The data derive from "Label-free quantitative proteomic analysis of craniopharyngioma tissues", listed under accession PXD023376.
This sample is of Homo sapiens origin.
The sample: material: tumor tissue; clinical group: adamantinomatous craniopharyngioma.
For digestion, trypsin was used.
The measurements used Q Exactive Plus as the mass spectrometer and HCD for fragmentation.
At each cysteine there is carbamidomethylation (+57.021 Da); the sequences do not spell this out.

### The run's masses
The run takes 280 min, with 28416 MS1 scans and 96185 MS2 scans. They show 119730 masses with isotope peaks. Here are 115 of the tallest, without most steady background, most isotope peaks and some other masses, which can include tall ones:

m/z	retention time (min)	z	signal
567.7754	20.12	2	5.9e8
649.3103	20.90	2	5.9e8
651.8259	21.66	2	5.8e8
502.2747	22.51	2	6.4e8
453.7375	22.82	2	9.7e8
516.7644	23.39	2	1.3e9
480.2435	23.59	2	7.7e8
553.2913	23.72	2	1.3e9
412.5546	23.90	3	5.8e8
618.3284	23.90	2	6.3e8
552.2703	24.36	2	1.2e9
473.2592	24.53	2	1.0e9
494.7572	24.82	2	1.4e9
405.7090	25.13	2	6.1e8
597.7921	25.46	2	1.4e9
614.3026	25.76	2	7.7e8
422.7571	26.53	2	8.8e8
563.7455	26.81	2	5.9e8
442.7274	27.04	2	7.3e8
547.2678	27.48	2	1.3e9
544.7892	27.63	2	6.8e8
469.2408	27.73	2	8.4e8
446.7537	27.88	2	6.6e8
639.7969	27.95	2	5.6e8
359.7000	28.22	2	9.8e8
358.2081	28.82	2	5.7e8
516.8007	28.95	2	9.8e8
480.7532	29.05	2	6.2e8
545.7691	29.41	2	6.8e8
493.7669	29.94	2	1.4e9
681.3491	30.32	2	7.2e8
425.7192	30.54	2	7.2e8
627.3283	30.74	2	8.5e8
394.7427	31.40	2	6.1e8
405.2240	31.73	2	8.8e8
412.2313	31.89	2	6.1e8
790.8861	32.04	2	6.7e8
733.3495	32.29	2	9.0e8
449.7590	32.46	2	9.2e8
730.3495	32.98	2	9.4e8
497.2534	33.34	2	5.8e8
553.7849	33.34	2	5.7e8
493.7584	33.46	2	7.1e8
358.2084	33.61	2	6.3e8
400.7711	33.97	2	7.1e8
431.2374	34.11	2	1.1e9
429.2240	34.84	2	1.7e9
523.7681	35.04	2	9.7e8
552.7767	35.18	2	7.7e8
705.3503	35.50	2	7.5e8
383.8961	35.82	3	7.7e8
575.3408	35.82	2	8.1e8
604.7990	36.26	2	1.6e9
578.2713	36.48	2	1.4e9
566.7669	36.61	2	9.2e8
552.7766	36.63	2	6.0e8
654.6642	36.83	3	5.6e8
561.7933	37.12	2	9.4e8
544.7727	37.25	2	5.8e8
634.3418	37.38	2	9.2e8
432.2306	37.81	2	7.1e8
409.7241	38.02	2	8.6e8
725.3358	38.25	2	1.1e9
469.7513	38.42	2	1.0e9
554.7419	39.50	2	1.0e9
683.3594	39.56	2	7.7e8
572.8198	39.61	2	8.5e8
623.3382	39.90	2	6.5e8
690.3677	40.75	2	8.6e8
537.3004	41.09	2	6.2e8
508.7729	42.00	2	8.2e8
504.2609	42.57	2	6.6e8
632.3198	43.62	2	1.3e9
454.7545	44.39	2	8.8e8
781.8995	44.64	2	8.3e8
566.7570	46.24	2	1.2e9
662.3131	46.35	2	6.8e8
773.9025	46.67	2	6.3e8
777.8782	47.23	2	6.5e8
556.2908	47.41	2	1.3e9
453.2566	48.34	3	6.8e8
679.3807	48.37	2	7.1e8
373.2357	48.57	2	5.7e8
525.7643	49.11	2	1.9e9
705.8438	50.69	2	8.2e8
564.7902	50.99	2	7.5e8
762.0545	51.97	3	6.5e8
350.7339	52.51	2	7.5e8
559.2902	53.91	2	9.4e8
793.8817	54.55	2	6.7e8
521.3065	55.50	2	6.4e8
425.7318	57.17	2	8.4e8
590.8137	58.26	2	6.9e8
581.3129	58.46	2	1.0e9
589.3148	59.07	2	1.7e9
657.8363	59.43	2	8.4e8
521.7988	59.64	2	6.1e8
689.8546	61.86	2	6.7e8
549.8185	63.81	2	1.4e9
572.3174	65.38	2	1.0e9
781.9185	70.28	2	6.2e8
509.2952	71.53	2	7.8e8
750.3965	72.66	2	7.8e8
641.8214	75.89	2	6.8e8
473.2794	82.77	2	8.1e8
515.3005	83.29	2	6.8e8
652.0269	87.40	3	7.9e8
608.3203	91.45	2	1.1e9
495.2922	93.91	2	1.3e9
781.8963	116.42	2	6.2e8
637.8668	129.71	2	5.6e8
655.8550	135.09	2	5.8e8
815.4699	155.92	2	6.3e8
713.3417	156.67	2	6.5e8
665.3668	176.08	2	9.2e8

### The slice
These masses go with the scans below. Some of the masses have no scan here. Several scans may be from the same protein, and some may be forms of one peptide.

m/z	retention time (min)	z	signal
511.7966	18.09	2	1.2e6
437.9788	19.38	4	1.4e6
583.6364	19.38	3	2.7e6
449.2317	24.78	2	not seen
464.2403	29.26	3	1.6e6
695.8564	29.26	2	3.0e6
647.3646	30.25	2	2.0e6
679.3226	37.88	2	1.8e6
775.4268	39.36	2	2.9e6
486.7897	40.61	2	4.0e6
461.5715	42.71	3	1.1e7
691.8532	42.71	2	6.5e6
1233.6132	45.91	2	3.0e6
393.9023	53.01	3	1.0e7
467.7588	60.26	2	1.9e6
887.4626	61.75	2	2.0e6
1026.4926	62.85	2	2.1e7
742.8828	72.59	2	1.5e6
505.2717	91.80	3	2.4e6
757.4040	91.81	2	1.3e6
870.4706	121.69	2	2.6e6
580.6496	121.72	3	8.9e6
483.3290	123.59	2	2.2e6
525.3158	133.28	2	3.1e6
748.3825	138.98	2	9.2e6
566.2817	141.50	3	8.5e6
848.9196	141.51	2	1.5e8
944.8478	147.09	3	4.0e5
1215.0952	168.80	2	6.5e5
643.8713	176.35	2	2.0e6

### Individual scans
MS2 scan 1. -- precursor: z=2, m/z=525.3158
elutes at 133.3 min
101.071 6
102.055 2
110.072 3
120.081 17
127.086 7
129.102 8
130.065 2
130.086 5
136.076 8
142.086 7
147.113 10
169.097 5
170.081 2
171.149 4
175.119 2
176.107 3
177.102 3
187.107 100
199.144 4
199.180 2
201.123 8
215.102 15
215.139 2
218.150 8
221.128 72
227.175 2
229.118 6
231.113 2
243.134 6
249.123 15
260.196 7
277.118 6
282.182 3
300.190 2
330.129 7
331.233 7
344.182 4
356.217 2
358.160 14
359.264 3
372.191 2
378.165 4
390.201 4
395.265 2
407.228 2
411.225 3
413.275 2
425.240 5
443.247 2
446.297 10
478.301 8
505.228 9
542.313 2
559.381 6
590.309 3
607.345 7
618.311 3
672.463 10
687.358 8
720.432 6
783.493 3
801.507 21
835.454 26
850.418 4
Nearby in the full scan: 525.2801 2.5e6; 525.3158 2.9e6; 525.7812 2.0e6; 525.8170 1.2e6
Call: TFELISVIK
Probability correct: 99%
Assigned peaks:
  102.055 Imm-E
  120.081 Imm-F
  129.102 y1-H2O
  130.086 y1-NH3
  147.113 y1
  215.139 y4-NH3 2+
  221.128 a2
  231.113 b2-H2O
  249.123 b2
  260.196 y2
  282.182 int. ISV-H2O
  300.190 int. ISV
  356.217 int. ELI
  359.264 y3
  372.191 int. FEL-H2O
  378.165 b3
  390.201 int. FEL
  413.275 int. LISV
  443.247 int. ELIS
  446.297 y4
  559.381 y5
  672.463 y6
  783.493 y7-H2O
  801.507 y7
Probably mixed in: DVDLEFLAK (2+, m/z 525.28): b2 215.102, y2 218.150, b3 330.129, y3 331.233, y4 478.301, y5 607.345, y6 720.432, y7 835.454

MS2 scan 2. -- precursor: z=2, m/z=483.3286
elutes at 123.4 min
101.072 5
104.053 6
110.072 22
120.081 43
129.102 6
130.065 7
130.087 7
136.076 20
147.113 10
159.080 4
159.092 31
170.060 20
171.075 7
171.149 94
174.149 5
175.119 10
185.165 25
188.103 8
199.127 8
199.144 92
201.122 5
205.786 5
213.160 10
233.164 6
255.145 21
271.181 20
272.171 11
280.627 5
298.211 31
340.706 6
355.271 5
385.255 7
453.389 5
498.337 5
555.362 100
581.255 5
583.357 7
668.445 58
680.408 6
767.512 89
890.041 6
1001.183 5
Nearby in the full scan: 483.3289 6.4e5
Call: VVVLGLLPR
Probability correct: 99%
Assigned peaks:
  171.149 a2
  175.119 y1
  185.165 int. VL-CO
  199.144 b2
  213.160 int. VL
  255.145 y2-NH3
  272.171 y2
  298.211 b3
  385.255 y3
  498.337 y4
  555.362 y5
  668.445 y6
  767.512 y7

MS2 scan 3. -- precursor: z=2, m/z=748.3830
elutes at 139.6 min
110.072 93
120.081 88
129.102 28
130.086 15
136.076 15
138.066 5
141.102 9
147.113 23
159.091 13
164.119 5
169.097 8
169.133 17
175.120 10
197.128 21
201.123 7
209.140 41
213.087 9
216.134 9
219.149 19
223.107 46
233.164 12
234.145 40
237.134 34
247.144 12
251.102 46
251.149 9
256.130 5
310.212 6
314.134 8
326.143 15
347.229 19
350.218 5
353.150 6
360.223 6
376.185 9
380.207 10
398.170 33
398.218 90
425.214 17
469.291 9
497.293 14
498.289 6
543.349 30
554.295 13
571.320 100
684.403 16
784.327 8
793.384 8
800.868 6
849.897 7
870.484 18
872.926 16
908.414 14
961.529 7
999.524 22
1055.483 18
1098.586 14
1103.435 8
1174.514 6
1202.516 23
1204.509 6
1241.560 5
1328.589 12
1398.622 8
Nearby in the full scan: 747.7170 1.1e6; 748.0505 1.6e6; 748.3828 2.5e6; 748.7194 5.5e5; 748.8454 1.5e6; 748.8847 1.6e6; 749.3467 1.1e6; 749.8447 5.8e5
Call: SYFVEWIPNNVK
Probability correct: 99%
Assigned peaks:
  120.081 Imm-F
  129.102 y1-H2O
  130.086 y1-NH3
  136.076 Imm-Y
  147.113 y1
  159.091 Imm-W
  223.107 a2
  251.102 b2
  326.143 int. PNN
  360.223 y3
  376.185 int. FVE
  398.170 b3
  425.214 int. PNNV
  554.295 y5-NH3
  571.320 y5
  684.403 y6
  870.484 y7
  999.524 y8
  1098.586 y9

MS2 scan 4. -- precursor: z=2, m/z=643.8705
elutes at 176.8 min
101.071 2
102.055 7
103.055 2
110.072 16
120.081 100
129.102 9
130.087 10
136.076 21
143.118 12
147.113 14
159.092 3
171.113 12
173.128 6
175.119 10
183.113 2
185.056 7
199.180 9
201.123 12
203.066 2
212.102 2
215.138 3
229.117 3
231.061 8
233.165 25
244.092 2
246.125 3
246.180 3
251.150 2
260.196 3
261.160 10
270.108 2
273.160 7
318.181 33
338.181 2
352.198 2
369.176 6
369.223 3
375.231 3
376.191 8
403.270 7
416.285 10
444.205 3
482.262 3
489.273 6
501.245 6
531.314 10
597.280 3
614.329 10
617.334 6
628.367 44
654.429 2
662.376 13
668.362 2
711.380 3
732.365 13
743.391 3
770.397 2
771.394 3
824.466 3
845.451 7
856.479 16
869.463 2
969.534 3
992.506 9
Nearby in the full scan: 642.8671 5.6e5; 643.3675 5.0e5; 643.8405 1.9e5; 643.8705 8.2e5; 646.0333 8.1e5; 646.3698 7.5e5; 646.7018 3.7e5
Call: GLFIIDPN(deam)GVIK
Probability correct: 99%
Assigned peaks:
  120.081 Imm-F
  129.102 y1-H2O
  130.087 y1-NH3
  143.118 a2
  147.113 y1
  171.113 b2
  201.123 int. ID-CO
  229.117 int. ID
  233.165 int. LF-CO
  260.196 y2
  261.160 int. LF
  270.108 int. PN(deam)G
  318.181 b3
  369.176 int. PN(deam)GV
  416.285 y4
  482.262 int. PN(deam)GVI
  489.273 int. FIID
  531.314 y5
  628.367 y6
  743.391 y7
  856.479 y8

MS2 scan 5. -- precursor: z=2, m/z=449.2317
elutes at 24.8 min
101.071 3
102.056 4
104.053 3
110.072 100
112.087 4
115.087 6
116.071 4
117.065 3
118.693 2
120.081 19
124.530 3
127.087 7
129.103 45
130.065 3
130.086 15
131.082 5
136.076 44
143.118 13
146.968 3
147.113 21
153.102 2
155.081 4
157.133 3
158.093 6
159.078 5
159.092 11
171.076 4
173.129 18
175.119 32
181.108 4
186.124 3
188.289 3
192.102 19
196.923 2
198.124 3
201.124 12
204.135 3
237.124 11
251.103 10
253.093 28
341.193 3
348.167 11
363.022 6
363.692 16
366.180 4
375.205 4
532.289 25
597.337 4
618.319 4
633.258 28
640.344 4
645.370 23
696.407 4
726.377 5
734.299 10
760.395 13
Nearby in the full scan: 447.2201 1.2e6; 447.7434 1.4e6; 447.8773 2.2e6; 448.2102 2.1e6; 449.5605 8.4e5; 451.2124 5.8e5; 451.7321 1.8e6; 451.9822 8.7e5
Call: HDLPPYR
Probability correct: 95%
Assigned peaks:
  110.072 Imm-H
  112.087 Imm-R-NH3
  136.076 Imm-Y
  158.093 y1-NH3
  175.119 y1
  253.093 b2
  348.167 b3-H2O
  366.180 b3
  532.289 y4
  645.370 y5
  760.395 y6

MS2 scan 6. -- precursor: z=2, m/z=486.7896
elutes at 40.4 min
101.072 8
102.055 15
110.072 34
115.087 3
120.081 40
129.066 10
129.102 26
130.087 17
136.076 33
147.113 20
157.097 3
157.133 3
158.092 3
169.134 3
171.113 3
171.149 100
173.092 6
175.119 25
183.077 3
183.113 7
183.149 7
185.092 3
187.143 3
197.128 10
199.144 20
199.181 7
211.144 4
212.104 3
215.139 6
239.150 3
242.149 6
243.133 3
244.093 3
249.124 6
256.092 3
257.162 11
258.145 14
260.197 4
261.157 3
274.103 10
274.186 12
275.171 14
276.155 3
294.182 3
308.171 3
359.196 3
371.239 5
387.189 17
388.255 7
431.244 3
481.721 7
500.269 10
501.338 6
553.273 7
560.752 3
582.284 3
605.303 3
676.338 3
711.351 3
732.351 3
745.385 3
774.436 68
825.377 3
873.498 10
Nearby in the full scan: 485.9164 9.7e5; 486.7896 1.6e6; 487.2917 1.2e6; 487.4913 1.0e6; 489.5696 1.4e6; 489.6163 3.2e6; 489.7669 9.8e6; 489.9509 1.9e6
Call: VVGSELIQK
Probability correct: 99%
Assigned peaks:
  101.072 Imm-Q
  102.055 Imm-E
  129.102 y1-H2O
  130.087 y1-NH3
  147.113 y1
  157.097 int. VG
  171.149 a2
  199.144 b2
  215.139 int. EL-CO
  242.149 int. IQ
  243.133 int. EL
  256.092 int. GSE-H2O
  257.162 y2-H2O
  258.145 y2-NH3
  274.103 int. GSE
  275.171 y2
  387.189 int. GSEL
  388.255 y3
  501.338 y4
  774.436 y7
  873.498 y8

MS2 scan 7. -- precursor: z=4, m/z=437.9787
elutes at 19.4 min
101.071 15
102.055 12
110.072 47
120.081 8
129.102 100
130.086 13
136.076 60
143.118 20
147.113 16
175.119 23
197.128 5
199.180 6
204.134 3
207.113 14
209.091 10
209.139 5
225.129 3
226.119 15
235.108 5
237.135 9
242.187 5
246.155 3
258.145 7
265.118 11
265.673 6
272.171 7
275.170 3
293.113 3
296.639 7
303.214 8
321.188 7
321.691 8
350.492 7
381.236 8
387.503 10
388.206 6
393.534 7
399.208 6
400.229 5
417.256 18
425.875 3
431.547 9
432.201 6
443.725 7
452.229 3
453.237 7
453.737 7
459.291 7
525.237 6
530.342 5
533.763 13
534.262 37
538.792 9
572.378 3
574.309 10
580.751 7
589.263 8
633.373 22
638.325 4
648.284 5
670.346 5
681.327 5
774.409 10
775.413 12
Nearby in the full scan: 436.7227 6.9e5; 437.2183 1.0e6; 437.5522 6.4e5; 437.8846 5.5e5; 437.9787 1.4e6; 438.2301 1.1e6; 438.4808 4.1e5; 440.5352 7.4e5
Call: KEVHDSESHQLALQK
Probability correct: 99%
Assigned peaks:
  101.071 Imm-Q
  102.055 Imm-E
  110.072 Imm-H
  129.102 y1-H2O
  130.086 y1-NH3
  147.113 y1
  258.145 b2
  275.170 y2
  296.639 b5-NH3 2+
  350.492 b9 3+
  459.291 y4
  525.237 b9 2+
  572.378 y5
  580.751 b10-NH3 2+
  589.263 b10 2+
  681.327 b12 2+

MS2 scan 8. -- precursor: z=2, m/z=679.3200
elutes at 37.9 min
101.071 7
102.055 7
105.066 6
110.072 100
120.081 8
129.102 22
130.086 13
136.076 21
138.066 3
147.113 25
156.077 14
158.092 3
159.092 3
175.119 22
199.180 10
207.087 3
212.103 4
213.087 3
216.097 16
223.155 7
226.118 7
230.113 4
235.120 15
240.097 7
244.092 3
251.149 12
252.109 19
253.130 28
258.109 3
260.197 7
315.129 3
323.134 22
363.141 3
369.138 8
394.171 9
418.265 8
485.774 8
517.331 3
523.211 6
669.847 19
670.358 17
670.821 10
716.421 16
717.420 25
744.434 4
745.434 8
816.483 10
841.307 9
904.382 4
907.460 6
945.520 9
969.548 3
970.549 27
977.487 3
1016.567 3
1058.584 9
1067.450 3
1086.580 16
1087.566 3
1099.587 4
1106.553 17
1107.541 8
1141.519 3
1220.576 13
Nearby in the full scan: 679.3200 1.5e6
Call: HNEMEEAVGTIK
Probability correct: 90%
Assigned peaks:
  102.055 Imm-E
  110.072 Imm-H
  129.102 y1-H2O
  130.086 y1-NH3
  147.113 y1
  252.109 b2
  260.197 y2
  363.141 b3-H2O
  418.265 y4
  517.331 y5
  670.821 parent-NH3 2+
  717.420 y7
  841.307 b7
  977.487 y9
  1106.553 y10
  1220.576 y11

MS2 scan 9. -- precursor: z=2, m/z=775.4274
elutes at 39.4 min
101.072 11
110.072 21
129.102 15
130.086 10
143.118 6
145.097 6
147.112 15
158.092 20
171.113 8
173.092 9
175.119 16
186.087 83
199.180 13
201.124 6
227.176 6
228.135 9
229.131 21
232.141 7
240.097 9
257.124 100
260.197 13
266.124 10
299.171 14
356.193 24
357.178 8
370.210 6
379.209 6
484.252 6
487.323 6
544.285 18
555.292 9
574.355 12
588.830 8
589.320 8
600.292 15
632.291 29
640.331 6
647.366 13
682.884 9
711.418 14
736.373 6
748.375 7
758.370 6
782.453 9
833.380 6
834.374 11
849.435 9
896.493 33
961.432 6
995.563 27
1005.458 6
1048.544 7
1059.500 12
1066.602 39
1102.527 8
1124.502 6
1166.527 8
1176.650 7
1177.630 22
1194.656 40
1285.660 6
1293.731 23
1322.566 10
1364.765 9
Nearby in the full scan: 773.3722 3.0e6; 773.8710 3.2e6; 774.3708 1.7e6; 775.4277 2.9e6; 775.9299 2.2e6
Call: NAAVQAVNAHSNILK
Probability correct: 99%
Assigned peaks:
  101.072 Imm-Q
  110.072 Imm-H
  129.102 y1-H2O
  130.086 y1-NH3
  143.118 int. AV-CO
  147.112 y1
  158.092 a2
  171.113 int. AV
  186.087 b2
  199.180 int. IL-CO
  227.176 int. IL
  228.135 int. VQ
  229.131 a3
  240.097 b3-NH3
  257.124 b3
  260.197 y2
  299.171 int. AVQ
  356.193 b4
  370.210 int. AAVQ
  484.252 b5
  487.323 y4
  555.292 b6
  574.355 y5
  588.830 y11-H2O 2+
  589.320 y11-NH3 2+
  647.366 y12 2+
  682.884 y13 2+
  711.418 y6
  782.453 y7
  896.493 y8
  995.563 y9
  1066.602 y10
  1176.650 y11-H2O
  1177.630 y11-NH3
  1194.656 y11
  1293.731 y12
  1364.765 y13

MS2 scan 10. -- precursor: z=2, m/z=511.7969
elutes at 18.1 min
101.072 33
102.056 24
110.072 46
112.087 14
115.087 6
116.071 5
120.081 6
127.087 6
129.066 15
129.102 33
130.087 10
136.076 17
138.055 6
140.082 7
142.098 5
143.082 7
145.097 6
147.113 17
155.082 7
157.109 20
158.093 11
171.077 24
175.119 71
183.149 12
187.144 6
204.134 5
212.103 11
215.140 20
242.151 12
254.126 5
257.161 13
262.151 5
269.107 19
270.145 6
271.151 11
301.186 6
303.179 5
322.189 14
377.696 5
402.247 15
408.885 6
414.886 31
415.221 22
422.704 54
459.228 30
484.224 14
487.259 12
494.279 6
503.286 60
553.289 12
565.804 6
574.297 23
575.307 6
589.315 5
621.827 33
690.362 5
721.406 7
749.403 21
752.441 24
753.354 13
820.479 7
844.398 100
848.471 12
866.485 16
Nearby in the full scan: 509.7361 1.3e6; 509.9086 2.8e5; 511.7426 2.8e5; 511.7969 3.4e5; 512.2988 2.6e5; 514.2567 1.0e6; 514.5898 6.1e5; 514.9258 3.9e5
Call: RNPNAPVVR
Probability correct: 99%
Assigned peaks:
  112.087 Imm-R-NH3
  157.109 y1-H2O
  158.093 y1-NH3
  175.119 y1
  254.126 b2-NH3
  257.161 y2-NH3
  271.151 b2
  503.286 parent-NH3 2+
  553.289 b5
  721.406 a7
  749.403 b7
  752.441 y7
  820.479 a8
  848.471 b8
  866.485 y8

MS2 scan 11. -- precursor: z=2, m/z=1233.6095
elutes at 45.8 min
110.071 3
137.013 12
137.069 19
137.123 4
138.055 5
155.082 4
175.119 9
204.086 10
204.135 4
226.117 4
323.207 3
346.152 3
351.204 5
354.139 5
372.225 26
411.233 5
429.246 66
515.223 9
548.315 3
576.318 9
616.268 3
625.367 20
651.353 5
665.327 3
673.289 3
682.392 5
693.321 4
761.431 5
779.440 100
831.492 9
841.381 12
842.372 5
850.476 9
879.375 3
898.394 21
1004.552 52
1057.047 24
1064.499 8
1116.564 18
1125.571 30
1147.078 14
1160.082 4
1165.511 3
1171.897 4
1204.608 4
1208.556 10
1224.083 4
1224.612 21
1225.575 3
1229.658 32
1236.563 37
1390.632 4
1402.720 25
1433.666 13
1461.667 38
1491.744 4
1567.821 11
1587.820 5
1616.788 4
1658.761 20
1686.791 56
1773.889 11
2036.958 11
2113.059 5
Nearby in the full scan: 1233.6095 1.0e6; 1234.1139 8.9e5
Call: TDHPEIGEGKPTPALSEASSSSIR
Probability correct: 90%
Assigned peaks:
  110.071 Imm-H
  175.119 y1
  354.139 b3
  665.327 a6
  693.321 b6
  879.375 b8
  1057.047 y21 2+
  1064.499 b10
  1116.564 y22-H2O 2+
  1125.571 y22 2+
  1204.608 y12
  1224.612 parent-H2O 2+
  1402.720 y14
  1587.820 y16
  1773.889 y18
  2113.059 y21

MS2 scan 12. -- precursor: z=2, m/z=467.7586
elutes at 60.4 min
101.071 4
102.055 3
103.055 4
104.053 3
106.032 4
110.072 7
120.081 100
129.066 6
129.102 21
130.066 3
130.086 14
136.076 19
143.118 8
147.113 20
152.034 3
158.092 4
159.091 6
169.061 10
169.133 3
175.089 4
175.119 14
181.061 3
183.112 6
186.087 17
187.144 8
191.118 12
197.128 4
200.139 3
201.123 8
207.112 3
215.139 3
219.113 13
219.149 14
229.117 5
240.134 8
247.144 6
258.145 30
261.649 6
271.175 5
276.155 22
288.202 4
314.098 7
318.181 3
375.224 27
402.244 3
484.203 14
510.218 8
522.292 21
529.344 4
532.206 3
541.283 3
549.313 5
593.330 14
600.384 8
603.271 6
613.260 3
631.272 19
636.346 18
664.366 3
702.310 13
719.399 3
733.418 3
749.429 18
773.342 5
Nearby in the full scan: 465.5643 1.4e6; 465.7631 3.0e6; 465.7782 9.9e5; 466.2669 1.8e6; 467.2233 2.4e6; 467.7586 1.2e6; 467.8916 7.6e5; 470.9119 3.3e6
Call: GQLSFNLR
Probability correct: 99%
Assigned peaks:
  101.071 Imm-Q
  120.081 Imm-F
  158.092 a2
  169.061 b2-NH3
  175.119 y1
  186.087 b2
  271.175 a3
  288.202 y2
  402.244 y3
  549.313 y4
  636.346 y5
  749.429 y6

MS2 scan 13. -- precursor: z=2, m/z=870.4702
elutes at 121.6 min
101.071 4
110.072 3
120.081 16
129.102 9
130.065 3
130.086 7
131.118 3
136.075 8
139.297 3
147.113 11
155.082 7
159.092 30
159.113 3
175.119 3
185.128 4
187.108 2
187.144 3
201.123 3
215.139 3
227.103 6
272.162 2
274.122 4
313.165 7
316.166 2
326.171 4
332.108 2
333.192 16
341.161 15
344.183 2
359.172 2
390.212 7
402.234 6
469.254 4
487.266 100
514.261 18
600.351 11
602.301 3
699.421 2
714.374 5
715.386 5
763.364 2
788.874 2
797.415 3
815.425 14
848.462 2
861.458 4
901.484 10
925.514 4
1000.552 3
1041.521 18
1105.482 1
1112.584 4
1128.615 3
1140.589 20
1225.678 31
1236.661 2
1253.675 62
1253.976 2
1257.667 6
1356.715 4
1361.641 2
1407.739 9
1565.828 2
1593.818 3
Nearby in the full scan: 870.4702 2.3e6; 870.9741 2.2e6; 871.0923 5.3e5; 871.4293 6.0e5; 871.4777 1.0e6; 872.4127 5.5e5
Call: RELDSITPEVLPGWK
Probability correct: 99%
Assigned peaks:
  129.102 y1-H2O
  130.086 y1-NH3
  147.113 y1
  155.082 int. PG
  159.092 Imm-W
  187.144 int. IT-CO
  201.123 int. SI
  215.139 int. IT
  227.103 int. PE
  316.166 y2-NH3
  326.171 int. PEV
  333.192 y2
  341.161 int. PGW
  390.212 y3
  469.254 y4-H2O
  487.266 y4
  514.261 b4
  600.351 y5
  699.421 y6
  714.374 b6
  797.415 b14 2+
  815.425 b7
  861.458 parent-H2O 2+
  925.514 y8
  1041.521 b9
  1140.589 b10
  1225.678 a11
  1253.675 b11
  1407.739 b13
  1565.828 y14-H2O
  1593.818 b14
Probably mixed in: LASIVEQVSVLQNQGR (2+, m/z 870.99): y1 175.119, b2 185.128, b3 272.162, y5 602.301, y6 715.386, y8 901.484, y9 1000.552, y10 1128.615, y12 1356.715

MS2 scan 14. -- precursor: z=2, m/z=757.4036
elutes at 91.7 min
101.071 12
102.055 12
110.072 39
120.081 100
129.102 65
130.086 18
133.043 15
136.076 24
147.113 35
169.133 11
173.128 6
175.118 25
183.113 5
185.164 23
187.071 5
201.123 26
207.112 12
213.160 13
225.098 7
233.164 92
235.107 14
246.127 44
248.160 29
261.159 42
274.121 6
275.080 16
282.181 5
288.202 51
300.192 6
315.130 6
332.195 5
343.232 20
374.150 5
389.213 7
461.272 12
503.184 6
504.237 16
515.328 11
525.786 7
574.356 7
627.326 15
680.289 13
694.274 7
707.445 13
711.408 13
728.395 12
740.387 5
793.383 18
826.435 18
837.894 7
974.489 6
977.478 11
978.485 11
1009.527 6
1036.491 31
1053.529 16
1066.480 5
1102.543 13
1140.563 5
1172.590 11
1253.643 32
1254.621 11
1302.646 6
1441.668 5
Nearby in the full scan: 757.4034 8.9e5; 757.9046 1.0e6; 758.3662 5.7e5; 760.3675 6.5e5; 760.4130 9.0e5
Call: FIADQLDHLNVTK
Probability correct: 99%
Assigned peaks:
  101.071 Imm-Q
  110.072 Imm-H
  120.081 Imm-F
  129.102 y1-H2O
  130.086 y1-NH3
  147.113 y1
  173.128 int. VT-CO
  183.113 int. VT-H2O
  187.071 int. AD
  201.123 int. VT
  233.164 a2
  248.160 y2
  261.159 b2
  315.130 int. ADQ
  332.195 b3
  461.272 y4
  525.786 y9-NH3 2+
  574.356 y5
  627.326 y11 2+
  711.408 y6
  826.435 y7
  1036.491 b9-NH3
  1053.529 b9
  1253.643 y11

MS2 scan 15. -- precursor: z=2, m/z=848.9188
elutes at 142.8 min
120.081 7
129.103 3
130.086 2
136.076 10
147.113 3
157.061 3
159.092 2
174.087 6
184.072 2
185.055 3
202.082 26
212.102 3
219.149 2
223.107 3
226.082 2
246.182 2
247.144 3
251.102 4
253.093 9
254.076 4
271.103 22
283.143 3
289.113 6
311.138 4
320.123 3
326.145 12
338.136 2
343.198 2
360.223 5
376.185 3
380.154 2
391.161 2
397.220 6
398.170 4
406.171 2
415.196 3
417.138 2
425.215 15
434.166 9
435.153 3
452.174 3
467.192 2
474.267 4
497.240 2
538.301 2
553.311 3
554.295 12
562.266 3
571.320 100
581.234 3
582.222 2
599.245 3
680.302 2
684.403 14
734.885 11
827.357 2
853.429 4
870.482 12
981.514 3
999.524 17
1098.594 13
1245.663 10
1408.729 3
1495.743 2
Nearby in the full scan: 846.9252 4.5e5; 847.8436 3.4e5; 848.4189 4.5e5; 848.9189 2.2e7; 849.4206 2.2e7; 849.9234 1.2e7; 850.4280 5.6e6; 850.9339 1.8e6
Relative to scan 3, this peptide measures about 201.07 Da heavier. Shared peaks include that scan's y1, y3, y5, y6, y7, y8 and y9. Shifted by that mass: that scan's b2 to 452.174 (b4 here), b3 to 599.245 (b5 here).
Call: NSSYFVEWIPNNVK
Probability correct: 99%
Assigned peaks:
  120.081 Imm-F
  129.103 y1-H2O
  130.086 y1-NH3
  136.076 Imm-Y
  147.113 y1
  159.092 Imm-W
  174.087 a2
  184.072 b2-H2O
  185.055 b2-NH3
  202.082 b2
  212.102 int. PN
  219.149 int. FV-CO
  223.107 int. SY-CO
  246.182 y2
  247.144 int. FV
  251.102 int. SY
  271.103 b3-H2O
  283.143 int. YF-CO
  289.113 b3
  311.138 int. YF
  320.123 int. SSY-H2O
  326.145 int. PNN
  338.136 int. SSY
  343.198 y3-NH3
  360.223 y3
  376.185 int. FVE
  397.220 int. WIP
  398.170 int. SYF
  415.196 int. VEW
  425.215 int. PNNV
  434.166 b4-H2O
  435.153 b4-NH3
  452.174 b4
  474.267 y4
  497.240 int. SYFV
  554.295 y5-NH3
  562.266 int. FVEW
  571.320 y5
  581.234 b5-H2O
  582.222 b5-NH3
  599.245 b5
  680.302 b6-H2O
  684.403 y6
  827.357 b7
  870.482 y7
  981.514 y8-H2O
  999.524 y8
  1098.594 y9
  1245.663 y10
  1408.729 y11
  1495.743 y12

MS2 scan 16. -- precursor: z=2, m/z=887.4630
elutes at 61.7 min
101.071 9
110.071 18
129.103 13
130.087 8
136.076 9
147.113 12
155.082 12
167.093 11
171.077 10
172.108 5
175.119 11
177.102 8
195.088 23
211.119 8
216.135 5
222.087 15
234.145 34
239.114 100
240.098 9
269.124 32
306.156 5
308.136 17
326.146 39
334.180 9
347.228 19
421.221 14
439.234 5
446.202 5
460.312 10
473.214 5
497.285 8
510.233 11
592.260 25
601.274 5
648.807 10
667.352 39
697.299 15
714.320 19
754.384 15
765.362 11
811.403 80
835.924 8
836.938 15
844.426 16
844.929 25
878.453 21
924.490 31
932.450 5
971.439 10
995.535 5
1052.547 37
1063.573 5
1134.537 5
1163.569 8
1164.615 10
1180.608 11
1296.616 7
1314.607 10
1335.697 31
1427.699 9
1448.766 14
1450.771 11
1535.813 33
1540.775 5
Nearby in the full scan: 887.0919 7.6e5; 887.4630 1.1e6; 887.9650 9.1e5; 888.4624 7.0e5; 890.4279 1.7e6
Call: THSLGGGTGSGMGTLLISK
Probability correct: 50%
Next best: THSLGGGTGSGMGTLLLSK - 50%
These differ only by I and L, which have the same mass.
Assigned peaks (best match):
  110.071 Imm-H
  129.103 y1-H2O
  130.087 y1-NH3
  147.113 y1
  211.119 a2
  216.135 y2-H2O
  234.145 y2
  239.114 b2
  308.136 b3-H2O
  326.146 b3
  347.228 y3
  421.221 b4-H2O
  439.234 b4
  460.312 y4
  592.260 b14-H2O 2+
  601.274 b14 2+
  648.807 b15-H2O 2+
  836.938 y18 2+
  878.453 parent-H2O 2+
  1063.573 y11
  1164.615 y12
  1296.616 b15-H2O
  1314.607 b15
  1335.697 y15
  1427.699 b16
  1448.766 y16
  1535.813 y17
  1540.775 b17

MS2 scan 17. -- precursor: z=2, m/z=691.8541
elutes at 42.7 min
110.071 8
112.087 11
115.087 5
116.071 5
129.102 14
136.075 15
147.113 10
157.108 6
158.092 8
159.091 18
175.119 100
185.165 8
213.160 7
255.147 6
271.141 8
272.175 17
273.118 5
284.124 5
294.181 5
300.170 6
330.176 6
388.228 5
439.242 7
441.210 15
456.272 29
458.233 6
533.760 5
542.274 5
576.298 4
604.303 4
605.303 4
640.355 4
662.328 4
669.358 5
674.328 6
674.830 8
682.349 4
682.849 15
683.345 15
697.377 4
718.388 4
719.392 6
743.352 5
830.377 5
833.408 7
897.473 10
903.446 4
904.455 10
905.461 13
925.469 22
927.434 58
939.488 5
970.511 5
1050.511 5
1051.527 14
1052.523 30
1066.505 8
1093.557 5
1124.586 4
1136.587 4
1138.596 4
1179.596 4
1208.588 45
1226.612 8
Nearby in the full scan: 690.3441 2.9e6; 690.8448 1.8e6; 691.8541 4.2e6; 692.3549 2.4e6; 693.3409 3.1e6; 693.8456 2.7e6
Call: WLRPSGPMPADR
Probability correct: 99%
Assigned peaks:
  112.087 Imm-R-NH3
  157.108 y1-H2O
  158.092 y1-NH3
  159.091 Imm-W
  175.119 y1
  272.175 a2
  273.118 y2-NH3
  284.124 int. PAD
  300.170 b2
  439.242 b3-NH3
  441.210 y4-NH3
  456.272 b3
  458.233 y4
  533.760 y10-NH3 2+
  542.274 y10 2+
  640.355 b5
  682.849 parent-H2O 2+
  683.345 parent-NH3 2+
  697.377 b6
  743.352 y7
  830.377 y8
  897.473 a8
  925.469 b8
  927.434 y9
  1066.505 y10-NH3
  1093.557 b10
  1179.596 y11-NH3
  1208.588 b11

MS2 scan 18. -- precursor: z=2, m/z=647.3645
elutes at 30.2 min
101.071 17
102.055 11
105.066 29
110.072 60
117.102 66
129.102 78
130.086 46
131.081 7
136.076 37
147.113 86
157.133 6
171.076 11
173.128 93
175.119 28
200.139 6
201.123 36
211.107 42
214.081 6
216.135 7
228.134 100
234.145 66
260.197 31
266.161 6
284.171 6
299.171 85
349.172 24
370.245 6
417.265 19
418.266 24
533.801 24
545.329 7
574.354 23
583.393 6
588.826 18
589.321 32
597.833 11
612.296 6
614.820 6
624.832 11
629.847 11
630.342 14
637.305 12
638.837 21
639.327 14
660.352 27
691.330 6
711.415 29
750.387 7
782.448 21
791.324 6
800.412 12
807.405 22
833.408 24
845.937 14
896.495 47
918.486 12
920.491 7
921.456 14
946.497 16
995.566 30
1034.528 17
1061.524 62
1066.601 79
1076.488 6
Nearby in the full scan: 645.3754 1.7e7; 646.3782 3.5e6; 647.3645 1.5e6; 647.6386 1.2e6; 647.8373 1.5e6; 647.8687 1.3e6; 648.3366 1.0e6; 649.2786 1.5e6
Compared with scan 9, this peptide measures about 256.13 Da lighter. Recurring here: scan 9's y1, y2, y5, y6, y7, y8, y9 and y10. Shifted by that mass: scan 9's b6 to 299.171 (b3 here).
Call: VQAVNAHSNILK
Probability correct: 99%
Assigned peaks:
  101.071 Imm-Q
  110.072 Imm-H
  129.102 y1-H2O
  130.086 y1-NH3
  147.113 y1
  200.139 a2
  211.107 b2-NH3
  228.134 b2
  260.197 y2
  299.171 b3
  533.801 y10 2+
  574.354 y5
  588.826 y11-H2O 2+
  589.321 y11-NH3 2+
  597.833 y11 2+
  711.415 y6
  782.448 y7
  807.405 b8
  896.495 y8
  921.456 b9
  995.566 y9
  1034.528 b10
  1066.601 y10

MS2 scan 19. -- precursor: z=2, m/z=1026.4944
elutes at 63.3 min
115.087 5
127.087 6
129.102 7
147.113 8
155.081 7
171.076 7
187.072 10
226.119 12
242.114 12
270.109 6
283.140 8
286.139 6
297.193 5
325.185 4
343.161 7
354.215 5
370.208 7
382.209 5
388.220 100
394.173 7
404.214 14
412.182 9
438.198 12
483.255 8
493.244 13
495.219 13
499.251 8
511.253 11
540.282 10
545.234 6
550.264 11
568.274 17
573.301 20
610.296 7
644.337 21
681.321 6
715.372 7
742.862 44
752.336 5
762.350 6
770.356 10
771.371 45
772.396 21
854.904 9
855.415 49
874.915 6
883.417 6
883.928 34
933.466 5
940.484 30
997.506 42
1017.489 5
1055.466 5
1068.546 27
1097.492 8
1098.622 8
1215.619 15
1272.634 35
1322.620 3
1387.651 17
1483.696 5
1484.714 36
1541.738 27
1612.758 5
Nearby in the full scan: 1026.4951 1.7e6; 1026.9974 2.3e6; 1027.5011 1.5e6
Call: no confident match

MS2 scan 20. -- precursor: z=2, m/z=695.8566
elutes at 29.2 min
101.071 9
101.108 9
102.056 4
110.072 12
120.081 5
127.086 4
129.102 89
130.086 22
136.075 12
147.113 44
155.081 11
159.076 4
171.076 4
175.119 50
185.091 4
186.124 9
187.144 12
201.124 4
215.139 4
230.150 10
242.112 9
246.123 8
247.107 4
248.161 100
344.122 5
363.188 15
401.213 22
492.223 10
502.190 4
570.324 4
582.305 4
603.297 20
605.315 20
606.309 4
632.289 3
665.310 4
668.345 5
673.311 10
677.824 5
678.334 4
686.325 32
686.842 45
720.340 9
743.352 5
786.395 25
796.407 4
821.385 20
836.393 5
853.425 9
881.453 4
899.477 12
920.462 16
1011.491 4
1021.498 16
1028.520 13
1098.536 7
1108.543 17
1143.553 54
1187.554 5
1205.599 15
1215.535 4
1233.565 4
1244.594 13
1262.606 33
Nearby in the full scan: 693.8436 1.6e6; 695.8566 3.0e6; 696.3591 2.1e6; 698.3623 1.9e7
Call: KGPSTVTDLEDTK
Probability correct: 99%
Assigned peaks:
  101.108 a1
  102.056 Imm-E
  127.086 int. GP-CO
  129.102 y1-H2O
  130.086 y1-NH3
  147.113 y1
  155.081 int. GP
  185.091 int. PS
  186.124 b2
  201.124 int. TV
  230.150 y2-H2O
  242.112 int. GPS
  248.161 y2
  363.188 y3
  492.223 y4
  570.324 b6
  603.297 y11 2+
  605.315 y5
  686.842 parent-H2O 2+
  720.340 y6
  786.395 b8
  821.385 y7
  899.477 b9
  920.462 y8
  1011.491 b10-NH3
  1021.498 y9
  1028.520 b10
  1108.543 y10
  1143.553 b11
  1205.599 y11
  1244.594 b12
  1262.606 y12

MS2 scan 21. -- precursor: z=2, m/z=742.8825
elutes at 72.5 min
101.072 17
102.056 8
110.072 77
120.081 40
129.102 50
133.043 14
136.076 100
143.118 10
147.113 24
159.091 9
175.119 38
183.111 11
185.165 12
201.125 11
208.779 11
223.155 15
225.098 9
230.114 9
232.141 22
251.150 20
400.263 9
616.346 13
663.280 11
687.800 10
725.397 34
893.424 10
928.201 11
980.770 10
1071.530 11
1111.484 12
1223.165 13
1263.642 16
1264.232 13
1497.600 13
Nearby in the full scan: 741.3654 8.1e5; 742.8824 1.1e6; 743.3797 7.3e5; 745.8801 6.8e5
Call: unknown

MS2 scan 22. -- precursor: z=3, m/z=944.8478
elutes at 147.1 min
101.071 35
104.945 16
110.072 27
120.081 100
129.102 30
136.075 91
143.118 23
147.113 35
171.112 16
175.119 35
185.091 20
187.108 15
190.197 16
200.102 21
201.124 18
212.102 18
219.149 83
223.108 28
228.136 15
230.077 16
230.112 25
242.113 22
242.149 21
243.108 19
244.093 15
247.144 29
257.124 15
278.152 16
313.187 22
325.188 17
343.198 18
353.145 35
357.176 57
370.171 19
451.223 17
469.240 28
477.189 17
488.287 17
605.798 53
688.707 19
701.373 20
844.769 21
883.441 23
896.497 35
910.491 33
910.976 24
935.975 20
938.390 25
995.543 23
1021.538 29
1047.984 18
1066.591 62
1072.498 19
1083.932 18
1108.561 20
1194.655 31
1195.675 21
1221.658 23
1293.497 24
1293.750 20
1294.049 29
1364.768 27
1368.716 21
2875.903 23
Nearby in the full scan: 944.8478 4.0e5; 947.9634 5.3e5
Compared with scan 9, this peptide measures about 1282.68 Da heavier. Shared peaks include scan 9's y1, y8, y9, y10, y11, y12 and y13.
Call: QTASVTLQAIAAQNAAVQAVNAHSNILK
Probability correct: 90%
Assigned peaks:
  101.071 a1
  110.072 Imm-H
  129.102 y1-H2O
  147.113 y1
  212.102 b2-H2O
  230.112 b2
  242.149 int. AAV
  257.124 int. NAA
  313.187 int. LQA
  325.188 int. TLQ-H2O
  343.198 int. TLQ
  370.171 b4-H2O
  469.240 b5-H2O
  701.373 b7
  883.441 b9-NH3
  896.497 y8
  910.491 y18 2+
  995.543 y9
  1066.591 y10
  1194.655 y11
  1293.750 y12
  1364.768 y13

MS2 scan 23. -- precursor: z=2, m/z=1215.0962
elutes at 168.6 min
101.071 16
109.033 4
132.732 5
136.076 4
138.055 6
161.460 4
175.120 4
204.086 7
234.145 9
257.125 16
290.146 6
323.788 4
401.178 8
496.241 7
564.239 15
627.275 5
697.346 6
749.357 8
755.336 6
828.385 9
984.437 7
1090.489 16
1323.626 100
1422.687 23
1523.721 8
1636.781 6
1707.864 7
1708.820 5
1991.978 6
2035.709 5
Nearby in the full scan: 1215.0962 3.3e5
Call: GSQQYRALTVPELTQQMFDSK as its M+2 isotope
Probability correct: 70%
Next best: GSQ(deam)QYRALTVPELTQQMFDSK as its M+1 isotope - 10%; GSQQ(deam)YRALTVPELTQQMFDSK as its M+1 isotope - 10%
A deamidated peptide is hard to tell from a heavier isotope of the unmodified one.
Assigned peaks (best match):
  101.071 Imm-Q
  136.076 Imm-Y
  234.145 y2
  257.125 int. QQ
  401.178 b4
  496.241 y4
  564.239 b5
  627.275 y5
  697.346 int. PELTQQ
  755.336 y6
  984.437 y8
  1323.626 y11
  1422.687 y12
  1523.721 y13
  1707.864 y15

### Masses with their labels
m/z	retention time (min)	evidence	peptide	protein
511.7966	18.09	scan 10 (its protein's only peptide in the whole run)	RNPNAPVVR	PLEKHA5 (rests on one peptide)
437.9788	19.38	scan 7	KEVHDSESHQLALQK	CDC42BPB
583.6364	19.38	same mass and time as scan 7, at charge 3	KEVHDSESHQLALQK	CDC42BPB
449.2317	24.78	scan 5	HDLPPYR	CCAR2
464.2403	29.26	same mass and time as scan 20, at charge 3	KGPSTVTDLEDTK	AP2A2
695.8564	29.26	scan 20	KGPSTVTDLEDTK	AP2A2
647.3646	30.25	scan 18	VQAVNAHSNILK	IMMT
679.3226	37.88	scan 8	HNEMEEAVGTIK	CDC42BPB
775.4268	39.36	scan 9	NAAVQAVNAHSNILK	IMMT
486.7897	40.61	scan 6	VVGSELIQK	PSMC1
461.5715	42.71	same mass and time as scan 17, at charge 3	WLRPSGPMPADR	L1CAM
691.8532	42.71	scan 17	WLRPSGPMPADR	L1CAM
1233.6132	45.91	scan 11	TDHPEIGEGKPTPALSEASSSSIR	a variant or close relative of IMMT
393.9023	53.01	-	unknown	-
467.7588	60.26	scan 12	GQLSFNLR	L1CAM
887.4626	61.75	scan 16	THSLGGGTGSGMGTLLISK (I or L uncertain)	TUBB2A (or a close relative)
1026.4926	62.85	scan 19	unknown	-
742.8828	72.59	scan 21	unknown	-
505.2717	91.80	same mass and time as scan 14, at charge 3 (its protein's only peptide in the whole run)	FIADQLDHLNVTK	MRPL57 (rests on one peptide)
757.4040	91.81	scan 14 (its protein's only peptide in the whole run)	FIADQLDHLNVTK	MRPL57 (rests on one peptide)
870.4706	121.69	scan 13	RELDSITPEVLPGWK	IMMT
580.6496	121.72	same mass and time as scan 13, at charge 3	RELDSITPEVLPGWK	IMMT
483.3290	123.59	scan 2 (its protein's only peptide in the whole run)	VVVLGLLPR	PAFAH1B3 (rests on one peptide)
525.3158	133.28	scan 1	TFELISVIK	PTPRZ1
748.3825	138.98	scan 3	SYFVEWIPNNVK	TUBB2A (or a close relative)
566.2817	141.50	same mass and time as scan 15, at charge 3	NSSYFVEWIPNNVK	TUBB2A (or a close relative)
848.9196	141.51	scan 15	NSSYFVEWIPNNVK	TUBB2A (or a close relative)
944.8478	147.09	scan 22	QTASVTLQAIAAQNAAVQAVNAHSNILK	IMMT
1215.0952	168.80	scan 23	GSQQYRALTVPELTQQMFDSK as its M+2 isotope (uncertain)	TUBB2A (or a close relative)
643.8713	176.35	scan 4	GLFIIDPN(deam)GVIK	PRDX3

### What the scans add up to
- Scans 3, 15, 16 and 23: 4 peptides of Tubulin beta-2A chain (TUBB2A, Q13885). These scans cover residues 136-154, 277-297 and 337-350 of its 445 residues. Each could also come from a close relative.
- Scans 7 and 8: 2 peptides of Serine/threonine-protein kinase MRCK beta (CDC42BPB, Q9Y5S2). These scans cover residues 717-731 and 748-759 of its 1711 residues.
- Scans 9, 11, 13, 18 and 22: 5 peptides of MICOS complex subunit MIC60 (IMMT, Q16891) or of its close relatives.
- Scans 12 and 17: 2 peptides of Neural cell adhesion molecule L1 (L1CAM, P32004). These scans cover residues 276-287 and 964-971 of its 1257 residues.